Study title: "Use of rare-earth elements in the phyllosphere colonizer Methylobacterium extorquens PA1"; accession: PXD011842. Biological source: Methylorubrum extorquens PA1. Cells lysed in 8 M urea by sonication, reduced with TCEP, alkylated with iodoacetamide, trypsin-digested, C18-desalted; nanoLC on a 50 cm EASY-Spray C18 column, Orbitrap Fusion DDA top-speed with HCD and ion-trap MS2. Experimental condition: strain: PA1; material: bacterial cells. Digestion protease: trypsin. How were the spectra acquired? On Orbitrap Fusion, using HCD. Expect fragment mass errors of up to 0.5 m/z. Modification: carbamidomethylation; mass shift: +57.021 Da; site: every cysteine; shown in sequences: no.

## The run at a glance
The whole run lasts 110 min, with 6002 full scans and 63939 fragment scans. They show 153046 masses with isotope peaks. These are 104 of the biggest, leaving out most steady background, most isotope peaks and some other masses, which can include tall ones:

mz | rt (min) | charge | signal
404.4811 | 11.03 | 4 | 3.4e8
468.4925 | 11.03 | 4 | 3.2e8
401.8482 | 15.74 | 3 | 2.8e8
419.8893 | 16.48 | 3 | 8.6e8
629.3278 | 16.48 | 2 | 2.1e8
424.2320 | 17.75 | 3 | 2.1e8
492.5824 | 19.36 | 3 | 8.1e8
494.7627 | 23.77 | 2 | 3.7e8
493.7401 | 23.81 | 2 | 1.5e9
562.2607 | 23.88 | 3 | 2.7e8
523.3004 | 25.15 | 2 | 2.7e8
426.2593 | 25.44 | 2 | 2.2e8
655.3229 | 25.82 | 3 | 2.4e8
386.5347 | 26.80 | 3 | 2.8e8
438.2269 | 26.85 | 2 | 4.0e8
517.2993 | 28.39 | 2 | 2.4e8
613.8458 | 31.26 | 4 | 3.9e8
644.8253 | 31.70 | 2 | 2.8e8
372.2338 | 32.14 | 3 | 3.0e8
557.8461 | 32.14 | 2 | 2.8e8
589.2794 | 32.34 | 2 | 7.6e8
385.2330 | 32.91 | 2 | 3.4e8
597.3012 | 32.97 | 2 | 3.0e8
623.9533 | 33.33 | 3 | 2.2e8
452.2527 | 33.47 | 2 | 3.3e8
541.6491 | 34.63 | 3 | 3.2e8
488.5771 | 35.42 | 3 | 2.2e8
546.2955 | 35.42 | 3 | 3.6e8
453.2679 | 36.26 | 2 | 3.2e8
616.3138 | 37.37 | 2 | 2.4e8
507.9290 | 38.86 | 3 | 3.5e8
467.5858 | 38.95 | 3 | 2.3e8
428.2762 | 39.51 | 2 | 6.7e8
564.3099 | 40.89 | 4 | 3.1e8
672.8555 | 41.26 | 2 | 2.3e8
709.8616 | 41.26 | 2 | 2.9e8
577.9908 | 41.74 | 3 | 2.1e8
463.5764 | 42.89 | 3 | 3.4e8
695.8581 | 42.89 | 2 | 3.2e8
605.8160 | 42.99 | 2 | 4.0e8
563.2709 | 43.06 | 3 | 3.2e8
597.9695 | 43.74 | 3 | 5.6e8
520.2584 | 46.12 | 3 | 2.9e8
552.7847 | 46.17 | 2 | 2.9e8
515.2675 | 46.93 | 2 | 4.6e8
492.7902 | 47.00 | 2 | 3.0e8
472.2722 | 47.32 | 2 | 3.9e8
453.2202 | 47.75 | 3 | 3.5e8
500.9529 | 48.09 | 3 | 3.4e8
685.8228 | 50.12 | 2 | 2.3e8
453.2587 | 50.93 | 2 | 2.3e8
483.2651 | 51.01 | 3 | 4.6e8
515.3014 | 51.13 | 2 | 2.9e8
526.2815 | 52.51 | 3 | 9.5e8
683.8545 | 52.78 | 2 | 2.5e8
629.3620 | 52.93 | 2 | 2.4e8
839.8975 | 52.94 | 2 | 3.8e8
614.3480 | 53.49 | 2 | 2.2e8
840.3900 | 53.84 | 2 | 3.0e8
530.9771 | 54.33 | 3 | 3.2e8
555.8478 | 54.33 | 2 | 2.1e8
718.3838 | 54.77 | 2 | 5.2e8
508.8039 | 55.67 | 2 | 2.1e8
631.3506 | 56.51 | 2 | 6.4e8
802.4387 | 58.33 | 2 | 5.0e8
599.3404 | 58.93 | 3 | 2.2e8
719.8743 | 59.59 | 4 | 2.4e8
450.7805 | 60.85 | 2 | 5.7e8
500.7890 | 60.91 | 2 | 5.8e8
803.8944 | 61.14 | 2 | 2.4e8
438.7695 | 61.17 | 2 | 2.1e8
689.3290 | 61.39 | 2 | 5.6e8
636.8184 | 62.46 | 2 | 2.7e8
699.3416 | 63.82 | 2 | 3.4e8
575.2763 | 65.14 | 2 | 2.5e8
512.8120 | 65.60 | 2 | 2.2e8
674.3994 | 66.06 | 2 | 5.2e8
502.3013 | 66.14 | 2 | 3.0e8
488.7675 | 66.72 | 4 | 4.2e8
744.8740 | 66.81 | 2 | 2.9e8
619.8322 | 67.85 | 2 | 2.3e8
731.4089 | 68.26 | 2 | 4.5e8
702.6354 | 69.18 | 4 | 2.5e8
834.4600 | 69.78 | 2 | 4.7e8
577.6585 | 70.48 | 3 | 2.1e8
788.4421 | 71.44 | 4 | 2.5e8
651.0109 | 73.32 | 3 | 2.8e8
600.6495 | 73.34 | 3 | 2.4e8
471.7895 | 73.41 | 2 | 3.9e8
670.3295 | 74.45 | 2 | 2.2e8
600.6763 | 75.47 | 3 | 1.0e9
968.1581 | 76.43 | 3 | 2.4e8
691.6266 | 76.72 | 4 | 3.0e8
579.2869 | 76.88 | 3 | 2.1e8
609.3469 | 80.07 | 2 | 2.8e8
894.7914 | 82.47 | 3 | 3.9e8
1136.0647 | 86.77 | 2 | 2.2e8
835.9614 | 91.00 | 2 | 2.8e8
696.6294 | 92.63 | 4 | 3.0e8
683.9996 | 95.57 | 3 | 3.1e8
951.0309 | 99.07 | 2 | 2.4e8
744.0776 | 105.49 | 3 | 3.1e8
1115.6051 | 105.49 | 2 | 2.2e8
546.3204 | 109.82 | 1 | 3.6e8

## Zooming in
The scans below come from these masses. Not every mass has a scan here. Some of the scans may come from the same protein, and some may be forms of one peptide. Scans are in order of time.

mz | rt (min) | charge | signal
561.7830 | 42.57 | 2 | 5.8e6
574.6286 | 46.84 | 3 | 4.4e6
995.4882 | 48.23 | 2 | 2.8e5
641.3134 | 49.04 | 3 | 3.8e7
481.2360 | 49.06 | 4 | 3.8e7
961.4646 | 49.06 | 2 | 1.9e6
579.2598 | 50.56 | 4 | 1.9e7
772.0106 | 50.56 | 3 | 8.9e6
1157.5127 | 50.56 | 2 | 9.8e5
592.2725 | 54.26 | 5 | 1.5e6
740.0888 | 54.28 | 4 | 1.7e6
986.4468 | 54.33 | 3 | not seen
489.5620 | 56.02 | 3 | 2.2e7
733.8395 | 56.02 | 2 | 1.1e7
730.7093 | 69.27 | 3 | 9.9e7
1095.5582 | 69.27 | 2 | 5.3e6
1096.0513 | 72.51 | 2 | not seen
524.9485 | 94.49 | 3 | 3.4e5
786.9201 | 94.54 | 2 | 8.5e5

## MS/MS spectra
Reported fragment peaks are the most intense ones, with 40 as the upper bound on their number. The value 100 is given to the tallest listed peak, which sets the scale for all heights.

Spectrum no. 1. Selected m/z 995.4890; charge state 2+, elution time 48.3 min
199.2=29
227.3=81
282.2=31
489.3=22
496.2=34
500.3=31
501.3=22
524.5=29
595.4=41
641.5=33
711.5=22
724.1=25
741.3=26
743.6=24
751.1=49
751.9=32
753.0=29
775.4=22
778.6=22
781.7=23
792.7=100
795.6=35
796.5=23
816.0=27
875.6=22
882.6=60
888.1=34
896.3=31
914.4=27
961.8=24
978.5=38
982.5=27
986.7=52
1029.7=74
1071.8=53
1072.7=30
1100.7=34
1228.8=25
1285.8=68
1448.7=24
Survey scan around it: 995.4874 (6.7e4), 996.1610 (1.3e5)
Annotated peaks: 795.6: y9 | 1029.7: y11 +PH | 1100.7: y12 +A | 1228.8: y14 +GA | 1285.8: y15 +G | 1448.7: y16 +Y | 775.4: y17 2+ +T | 882.6: y19 2+ +VD | 227.3: b2 +II | 961.8: b10 | 524.5: b5-H2O | 986.7: p-H2O 2+ | 796.5: y9 isotope
Proposed peptides:
1. IIVDTYGGAAPHGGGAFSGKD: highly likely, 90%
From: S-adenosylmethionine synthase (metK, A9W731, Methylorubrum extorquens)

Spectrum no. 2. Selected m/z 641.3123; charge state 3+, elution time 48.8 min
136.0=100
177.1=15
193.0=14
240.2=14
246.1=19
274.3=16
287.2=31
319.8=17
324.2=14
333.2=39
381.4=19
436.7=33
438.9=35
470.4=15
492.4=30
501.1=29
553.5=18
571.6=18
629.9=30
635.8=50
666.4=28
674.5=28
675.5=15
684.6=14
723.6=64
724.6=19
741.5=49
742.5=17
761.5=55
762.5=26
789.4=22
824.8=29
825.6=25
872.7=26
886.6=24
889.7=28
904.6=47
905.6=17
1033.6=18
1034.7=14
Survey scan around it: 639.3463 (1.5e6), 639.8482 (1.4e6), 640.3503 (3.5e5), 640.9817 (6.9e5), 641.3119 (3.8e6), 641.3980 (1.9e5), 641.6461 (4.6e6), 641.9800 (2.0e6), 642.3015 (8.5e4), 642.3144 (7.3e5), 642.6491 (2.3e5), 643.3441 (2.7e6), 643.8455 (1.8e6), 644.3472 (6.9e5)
Annotated peaks: 333.2: y2 +WK | 470.4: y3 +H | 674.5: y5 +GF | 761.5: y6 +S | 381.4: y6 2+ | 889.7: y7 +Q | 571.6: b5 | 684.6: b6 +I | 741.5: b7 +G | 904.6: b8 +Y | 1033.6: b9 +E | 501.1: y8-H2O 2+ | 553.5: b5-H2O | 666.4: b6-H2O | 723.6: b7-H2O | 886.6: b8-H2O | 635.8: p-H2O 3+ | 136.0: imm Y | 675.5: y5 isotope | 724.6: b7-H2O isotope | 742.5: b7 isotope | 762.5: y6 isotope | 905.6: b8 isotope | 1034.7: b9 isotope
Proposed peptides:
1. EAVRDIGYEQSGFHWK: almost certain, 99%
From: S-adenosylmethionine synthase (metK, A9W731, Methylorubrum extorquens)

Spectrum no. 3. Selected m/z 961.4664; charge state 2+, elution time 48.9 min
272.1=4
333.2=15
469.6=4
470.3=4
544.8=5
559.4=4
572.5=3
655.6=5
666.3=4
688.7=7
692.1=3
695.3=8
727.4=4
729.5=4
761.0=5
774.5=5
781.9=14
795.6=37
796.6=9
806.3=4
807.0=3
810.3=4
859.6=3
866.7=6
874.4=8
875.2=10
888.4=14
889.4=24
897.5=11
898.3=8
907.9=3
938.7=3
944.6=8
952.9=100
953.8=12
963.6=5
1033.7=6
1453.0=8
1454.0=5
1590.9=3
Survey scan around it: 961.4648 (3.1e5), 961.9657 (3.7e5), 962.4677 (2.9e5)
The same neutral mass as scan 2, at another charge and at about the same time. Recurring here: that scan's b9, y2, y3 and y7.
Annotated peaks: 333.2: y2 +WK | 470.3: y3 +H | 889.4: y7 | 1033.7: b9 | 1453.0: b13 | 795.6: b14 2+ +H | 666.3: b6-H2O | 272.1: a3 | 888.4: b15 2+ or y15-H2O 2+ | 952.9: p-H2O 2+ | 1454.0: b13 isotope
Proposed peptides:
1. EAVRDIGYEQSGFHWK: highly likely, 90%
From: S-adenosylmethionine synthase (metK, A9W731, Methylorubrum extorquens)

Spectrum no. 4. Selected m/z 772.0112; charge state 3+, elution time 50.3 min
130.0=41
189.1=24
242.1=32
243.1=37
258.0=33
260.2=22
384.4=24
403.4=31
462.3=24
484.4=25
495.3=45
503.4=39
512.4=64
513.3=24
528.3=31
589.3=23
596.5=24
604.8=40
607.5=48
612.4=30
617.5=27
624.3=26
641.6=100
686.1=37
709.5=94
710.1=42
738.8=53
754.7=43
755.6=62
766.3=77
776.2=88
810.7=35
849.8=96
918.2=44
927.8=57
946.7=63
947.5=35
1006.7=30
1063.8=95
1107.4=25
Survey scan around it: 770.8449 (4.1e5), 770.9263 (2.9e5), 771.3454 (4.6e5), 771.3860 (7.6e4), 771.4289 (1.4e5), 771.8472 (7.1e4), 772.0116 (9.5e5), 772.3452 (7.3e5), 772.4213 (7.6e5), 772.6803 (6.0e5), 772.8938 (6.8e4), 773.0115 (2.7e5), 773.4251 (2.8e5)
Annotated peaks: 462.3: y3 +WEK | 604.8: y11 2+ | 776.2: y14 2+ +GRE | 849.8: y15 2+ +F | 918.2: y16 2+ +H | 946.7: y17 2+ +G | 1063.8: y19 2+ +AY | 709.5: y19 3+ | 1107.4: y20 2+ +S | 189.1: b2 +TS | 260.2: b3 +A | 617.5: b6 +YGH | 242.1: b3-H2O | 589.3: a6 or b17 3+ | 612.4: y16 3+ or b18-H2O 3+ | 766.3: p-H2O 3+
Proposed peptides:
1. TSAYGHFGREPDADGGFSWEK: almost certain, 99%
From: S-adenosylmethionine synthase (metK, A9W731, Methylorubrum extorquens)

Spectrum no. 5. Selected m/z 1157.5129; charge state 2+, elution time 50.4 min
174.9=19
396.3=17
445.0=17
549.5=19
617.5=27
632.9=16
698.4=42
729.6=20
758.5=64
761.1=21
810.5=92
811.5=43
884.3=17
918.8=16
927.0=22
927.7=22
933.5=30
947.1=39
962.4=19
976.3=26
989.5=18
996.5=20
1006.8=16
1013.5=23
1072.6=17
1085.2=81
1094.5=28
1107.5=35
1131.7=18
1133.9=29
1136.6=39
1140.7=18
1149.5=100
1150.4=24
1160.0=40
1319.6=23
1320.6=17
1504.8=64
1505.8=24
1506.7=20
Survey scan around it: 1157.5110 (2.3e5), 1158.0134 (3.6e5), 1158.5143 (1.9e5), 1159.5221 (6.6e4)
Annotated peaks: 549.5: y4 | 810.5: y7 +GGF | 996.5: y9 +AD | 617.5: b6 | 1504.8: b14 | 927.0: b18 2+ | 1094.5: y10-NH3 | 1319.6: y12-H2O | 1149.5: p-NH3 2+ | 811.5: y7 isotope | 1320.6: y12-H2O isotope | 1505.8: b14 isotope
Proposed peptides:
1. TSAYGHFGREPDADGGFSWEK: highly likely, 90%
From: S-adenosylmethionine synthase (metK, A9W731, Methylorubrum extorquens)

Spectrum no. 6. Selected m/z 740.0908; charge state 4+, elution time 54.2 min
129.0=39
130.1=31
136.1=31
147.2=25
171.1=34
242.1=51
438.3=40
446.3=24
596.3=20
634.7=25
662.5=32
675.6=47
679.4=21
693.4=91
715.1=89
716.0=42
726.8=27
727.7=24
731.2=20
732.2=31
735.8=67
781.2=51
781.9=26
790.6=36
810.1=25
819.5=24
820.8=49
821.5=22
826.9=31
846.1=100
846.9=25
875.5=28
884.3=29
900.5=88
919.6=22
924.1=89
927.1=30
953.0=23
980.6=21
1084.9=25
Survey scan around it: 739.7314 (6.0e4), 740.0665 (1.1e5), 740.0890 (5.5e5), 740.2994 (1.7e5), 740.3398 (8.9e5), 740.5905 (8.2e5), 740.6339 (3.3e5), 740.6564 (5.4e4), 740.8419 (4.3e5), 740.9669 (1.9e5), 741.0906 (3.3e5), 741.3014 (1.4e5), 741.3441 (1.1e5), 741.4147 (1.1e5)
Annotated peaks: 147.2: y1 +K | 446.3: y4 +LAD | 662.5: y6 +TD | 790.6: y7 +K | 919.6: y8 +E | 820.8: y15 2+ | 732.2: y20 3+ | 826.9: y22 3+ +HF | 846.1: y23 3+ +G | 900.5: y24 3+ +Y | 924.1: y25 3+ +A | 953.0: y26 3+ +S | 821.5: b8 | 810.1: b16 2+ | 927.1: b18 2+ +FS | 1084.9: b20 2+ +WE | 129.0: y1-H2O | 171.1: b2-H2O | 242.1: b3-H2O | 781.2: y21 3+ or b15 2+ | 735.8: p-H2O 4+ | 136.1: imm Y
Proposed peptides:
1. TSAYGHFGREPDADGGFSWEKTDLADK: almost certain, 99%
From: S-adenosylmethionine synthase (metK, A9W731, Methylorubrum extorquens)

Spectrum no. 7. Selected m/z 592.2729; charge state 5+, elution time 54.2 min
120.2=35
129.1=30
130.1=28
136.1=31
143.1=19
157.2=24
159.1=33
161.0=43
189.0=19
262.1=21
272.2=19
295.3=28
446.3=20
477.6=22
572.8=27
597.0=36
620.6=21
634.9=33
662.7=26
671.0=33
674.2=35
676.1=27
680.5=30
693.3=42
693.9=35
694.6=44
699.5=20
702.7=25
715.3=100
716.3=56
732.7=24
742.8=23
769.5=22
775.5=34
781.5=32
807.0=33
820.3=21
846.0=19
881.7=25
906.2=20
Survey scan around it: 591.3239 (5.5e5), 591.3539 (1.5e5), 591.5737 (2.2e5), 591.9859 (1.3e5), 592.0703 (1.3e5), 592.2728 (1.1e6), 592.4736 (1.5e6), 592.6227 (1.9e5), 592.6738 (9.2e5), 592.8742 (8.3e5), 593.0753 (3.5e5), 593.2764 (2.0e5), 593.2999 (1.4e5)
Annotated peaks: 262.1: y2 +DK | 446.3: y4 +LA | 597.0: y10 2+ | 820.3: y15 2+ | 846.0: y23 3+ | 189.0: b2 +TS | 781.5: b15 2+ | 680.5: b19 3+ | 129.1: y1-H2O | 161.0: a2 | 120.2: imm F | 136.1: imm Y | 159.1: imm W
Proposed peptides:
1. TSAYGHFGREPDADGGFSWEKTDLADK: highly likely, 90%
From: S-adenosylmethionine synthase (metK, A9W731, Methylorubrum extorquens)

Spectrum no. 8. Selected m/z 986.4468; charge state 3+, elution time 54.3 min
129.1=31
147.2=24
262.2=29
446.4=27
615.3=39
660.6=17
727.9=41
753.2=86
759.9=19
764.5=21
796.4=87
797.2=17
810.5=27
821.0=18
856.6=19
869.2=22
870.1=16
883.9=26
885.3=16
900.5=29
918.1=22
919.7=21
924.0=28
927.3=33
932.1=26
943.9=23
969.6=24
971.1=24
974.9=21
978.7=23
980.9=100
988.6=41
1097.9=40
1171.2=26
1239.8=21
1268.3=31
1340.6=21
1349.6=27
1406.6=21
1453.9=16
Same neutral mass as scan 6, at another charge and at about the same time. Recurring here: that scan's b18 2+, y1, y4, y8, y24 3+ and y25 3+.
Annotated peaks: 147.2: y1 +K | 262.2: y2 +D | 446.4: y4 +LA | 919.7: y8 | 1453.9: y13 | 1097.9: y20 2+ | 1171.2: y21 2+ +F | 1239.8: y22 2+ +H | 1268.3: y23 2+ +G | 1349.6: y24 2+ +Y | 900.5: y24 3+ | 924.0: y25 3+ +A | 764.5: b7 | 753.2: b14 2+ | 927.3: b18 2+ | 129.1: y1-H2O | 869.2: y16-H2O 2+ | 980.9: p-H2O 3+
Proposed peptides:
1. TSAYGHFGREPDADGGFSWEKTDLADK: highly likely, 90%
From: S-adenosylmethionine synthase (metK, A9W731, Methylorubrum extorquens)

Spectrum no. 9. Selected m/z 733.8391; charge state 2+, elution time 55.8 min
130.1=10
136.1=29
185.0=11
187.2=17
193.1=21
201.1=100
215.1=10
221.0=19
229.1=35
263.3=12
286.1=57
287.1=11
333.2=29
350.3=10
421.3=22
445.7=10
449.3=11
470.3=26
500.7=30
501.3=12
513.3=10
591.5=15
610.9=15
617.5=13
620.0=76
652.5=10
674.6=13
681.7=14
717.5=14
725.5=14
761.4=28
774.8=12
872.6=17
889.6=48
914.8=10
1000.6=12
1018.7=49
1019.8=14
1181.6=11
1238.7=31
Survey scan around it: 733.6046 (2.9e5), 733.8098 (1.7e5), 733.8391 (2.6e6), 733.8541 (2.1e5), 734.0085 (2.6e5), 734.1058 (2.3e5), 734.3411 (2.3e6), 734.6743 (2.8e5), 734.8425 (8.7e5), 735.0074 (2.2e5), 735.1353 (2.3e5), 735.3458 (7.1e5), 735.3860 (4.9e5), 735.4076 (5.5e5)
Against scan 2, this peptide measures about 455.25 Da lighter. Shared peaks include that scan's y2, y3, y5, y6 and y7. Moved by the same mass: scan 2's b6 to 229.1 (b2 here), b7 to 286.1 (b3 here), b8 to 449.3 (b4 here).
Annotated peaks: 333.2: y2 +WK | 470.3: y3 +H | 617.5: y4 +F | 674.6: y5 +G | 761.4: y6 +S | 889.6: y7 +Q | 1018.7: y8 +E | 1181.6: y9 +Y | 591.5: y9 2+ | 1238.7: y10 +G | 620.0: y10 2+ | 229.1: b2 +DI | 286.1: b3 +G | 449.3: b4 +Y | 872.6: y7-NH3 | 1000.6: y8-H2O | 201.1: a2 | 421.3: a4 | 136.1: imm Y | 1019.8: y8 isotope
Proposed peptides:
1. DIGYEQSGFHWK: almost certain, 99%
From: S-adenosylmethionine synthase (metK, A9W731, Methylorubrum extorquens)

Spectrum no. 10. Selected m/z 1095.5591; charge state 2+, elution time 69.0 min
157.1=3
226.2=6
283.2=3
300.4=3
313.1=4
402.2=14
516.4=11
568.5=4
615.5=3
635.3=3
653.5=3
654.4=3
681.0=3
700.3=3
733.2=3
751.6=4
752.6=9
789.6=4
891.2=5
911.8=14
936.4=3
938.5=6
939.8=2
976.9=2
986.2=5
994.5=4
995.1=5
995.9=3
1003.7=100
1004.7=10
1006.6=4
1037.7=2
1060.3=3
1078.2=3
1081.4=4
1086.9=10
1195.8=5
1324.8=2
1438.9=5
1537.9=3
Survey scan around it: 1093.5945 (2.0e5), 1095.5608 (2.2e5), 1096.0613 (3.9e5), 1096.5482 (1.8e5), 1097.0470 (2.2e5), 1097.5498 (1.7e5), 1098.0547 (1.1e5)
Annotated peaks: 402.2: y4 | 516.4: y5 +N | 615.5: y6 +V | 938.5: y8 +WH | 1037.7: y9 +V | 1195.8: y11 +GT | 1324.8: y12 +E | 1537.9: y14 +VN | 891.2: y16 2+ +GW | 1003.7: y18 2+ +PQ | 1060.3: y19 2+ +L | 653.5: b6 | 752.6: y7 or b7 | 1086.9: p-H2O 2+
Proposed peptides:
1. ALPQGWVNEGTVWHVNPTGK: almost certain, 99%
From: S-adenosylmethionine synthase (metK, A9W731, Methylorubrum extorquens)

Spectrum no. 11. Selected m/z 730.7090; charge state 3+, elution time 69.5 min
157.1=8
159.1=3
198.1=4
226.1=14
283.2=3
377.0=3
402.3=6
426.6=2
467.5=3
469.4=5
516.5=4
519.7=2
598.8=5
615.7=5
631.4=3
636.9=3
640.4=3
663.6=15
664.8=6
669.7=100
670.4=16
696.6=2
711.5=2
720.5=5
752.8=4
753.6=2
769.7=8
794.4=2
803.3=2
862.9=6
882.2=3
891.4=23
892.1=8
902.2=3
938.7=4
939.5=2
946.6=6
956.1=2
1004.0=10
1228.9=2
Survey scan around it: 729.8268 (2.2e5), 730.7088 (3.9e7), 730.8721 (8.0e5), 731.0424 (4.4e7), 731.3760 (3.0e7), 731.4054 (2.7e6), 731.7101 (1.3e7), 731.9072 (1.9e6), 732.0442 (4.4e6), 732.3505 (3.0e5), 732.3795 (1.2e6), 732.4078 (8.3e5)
Same neutral mass as scan 10, at another charge and at about the same time. Shared peaks include that scan's y4, y5, y6, y8 and y16 2+.
Annotated peaks: 402.3: y4 | 516.5: y5 +N | 615.7: y6 +V | 938.7: y8 +WH | 519.7: y9 2+ +V | 598.8: y11 2+ +GT | 769.7: y14 2+ +VNE | 862.9: y15 2+ +W | 891.4: y16 2+ +G | 669.7: y18 3+ +PQ | 467.5: b5 | 882.2: y16-H2O 2+
Proposed peptides:
1. ALPQGWVNEGTVWHVNPTGK: almost certain, 99%
From: S-adenosylmethionine synthase (metK, A9W731, Methylorubrum extorquens)

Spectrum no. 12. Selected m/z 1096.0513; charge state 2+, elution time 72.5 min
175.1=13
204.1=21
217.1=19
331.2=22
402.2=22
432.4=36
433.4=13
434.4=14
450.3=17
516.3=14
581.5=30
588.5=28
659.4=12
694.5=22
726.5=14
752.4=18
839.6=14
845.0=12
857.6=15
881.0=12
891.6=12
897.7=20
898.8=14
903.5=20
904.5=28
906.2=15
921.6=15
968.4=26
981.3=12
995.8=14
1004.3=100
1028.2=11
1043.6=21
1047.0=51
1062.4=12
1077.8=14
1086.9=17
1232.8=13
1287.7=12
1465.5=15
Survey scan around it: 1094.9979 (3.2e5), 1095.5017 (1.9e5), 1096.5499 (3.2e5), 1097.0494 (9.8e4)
Relative to scan 11, the neutral mass is about 0.98 Da heavier. The peaks in common include scan 11's y4, y5 and y16 2+.
Annotated peaks: 204.1: y2 +GK | 402.2: y4 +PT | 516.3: y5 +N | 891.6: y16 2+ | 1004.3: y18 2+ +PQ | 450.3: b5-NH3 | 752.4: y7 or b7 | 1086.9: p-H2O 2+
Proposed peptides:
1. ALPQGWVN[Deamidated]EGTVWHVNPTGK: more likely than not, 65%
From: S-adenosylmethionine synthase (metK, A9W731, Methylorubrum extorquens), if the peptide is right

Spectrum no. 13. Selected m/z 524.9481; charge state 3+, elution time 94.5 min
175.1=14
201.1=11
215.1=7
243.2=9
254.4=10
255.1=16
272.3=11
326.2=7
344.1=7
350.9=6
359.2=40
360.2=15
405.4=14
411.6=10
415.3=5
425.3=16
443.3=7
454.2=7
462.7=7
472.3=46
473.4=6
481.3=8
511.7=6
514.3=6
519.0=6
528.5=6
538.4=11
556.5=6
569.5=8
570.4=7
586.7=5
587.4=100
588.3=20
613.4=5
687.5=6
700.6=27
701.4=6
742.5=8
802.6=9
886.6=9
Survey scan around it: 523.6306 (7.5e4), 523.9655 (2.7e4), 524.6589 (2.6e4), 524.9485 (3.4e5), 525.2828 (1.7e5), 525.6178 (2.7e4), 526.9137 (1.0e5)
Annotated peaks: 175.1: y1 +R | 272.3: y2 +P | 359.2: y3 +S | 472.3: y4 +L | 587.4: y5 +D | 700.6: y6 +L | 350.9: y6 2+ | 886.6: y8 +DA | 243.2: b2 +LE | 344.1: b3 +T | 443.3: b4 +V | 556.5: b5 +L | 687.5: b6 +M | 802.6: b7 +D | 255.1: y2-NH3 | 454.2: y4-H2O | 569.5: y5-H2O | 326.2: b3-H2O | 425.3: b4-H2O | 538.4: b5-H2O | 215.1: a2 | 415.3: a4 | 473.4: y4 isotope | 588.3: y5 isotope | 701.4: y6 isotope
Proposed peptides:
1. LETVLMDALDLSPR: almost certain, 99%
From: S-adenosylmethionine synthase (metK, A9W731, Methylorubrum extorquens)

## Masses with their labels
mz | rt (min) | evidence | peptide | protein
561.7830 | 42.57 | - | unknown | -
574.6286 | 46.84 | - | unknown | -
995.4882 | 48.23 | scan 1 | IIVDTYGGAAPHGGGAFSGKD | metK
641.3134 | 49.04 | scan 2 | EAVRDIGYEQSGFHWK | metK
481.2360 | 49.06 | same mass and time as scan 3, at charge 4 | EAVRDIGYEQSGFHWK | metK
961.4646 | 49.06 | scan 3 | EAVRDIGYEQSGFHWK | metK
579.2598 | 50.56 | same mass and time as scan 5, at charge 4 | TSAYGHFGREPDADGGFSWEK | metK
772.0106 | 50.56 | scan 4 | TSAYGHFGREPDADGGFSWEK | metK
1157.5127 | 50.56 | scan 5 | TSAYGHFGREPDADGGFSWEK | metK
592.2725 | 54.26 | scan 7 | TSAYGHFGREPDADGGFSWEKTDLADK | metK
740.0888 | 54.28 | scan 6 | TSAYGHFGREPDADGGFSWEKTDLADK | metK
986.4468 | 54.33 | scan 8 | TSAYGHFGREPDADGGFSWEKTDLADK | metK
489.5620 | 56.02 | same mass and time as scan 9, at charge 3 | DIGYEQSGFHWK | metK
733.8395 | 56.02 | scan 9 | DIGYEQSGFHWK | metK
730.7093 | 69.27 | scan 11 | ALPQGWVNEGTVWHVNPTGK | metK
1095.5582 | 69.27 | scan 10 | ALPQGWVNEGTVWHVNPTGK | metK
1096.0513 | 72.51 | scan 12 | ALPQGWVN[Deamidated]EGTVWHVNPTGK (uncertain) | metK, if the peptide is right
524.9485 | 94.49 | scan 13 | LETVLMDALDLSPR | metK
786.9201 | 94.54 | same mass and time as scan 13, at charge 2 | LETVLMDALDLSPR | metK

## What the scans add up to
- Scans 1, 2, 3, 4, 5, 6, 7, 8, 9, 10, 11 and 13: 7 peptides of S-adenosylmethionine synthase (metK, A9W731, Methylorubrum extorquens). These scans cover residues 76-91, 216-235, 252-272, 331-344 and 360-386 of its 391 residues. Scan 12 may belong here too.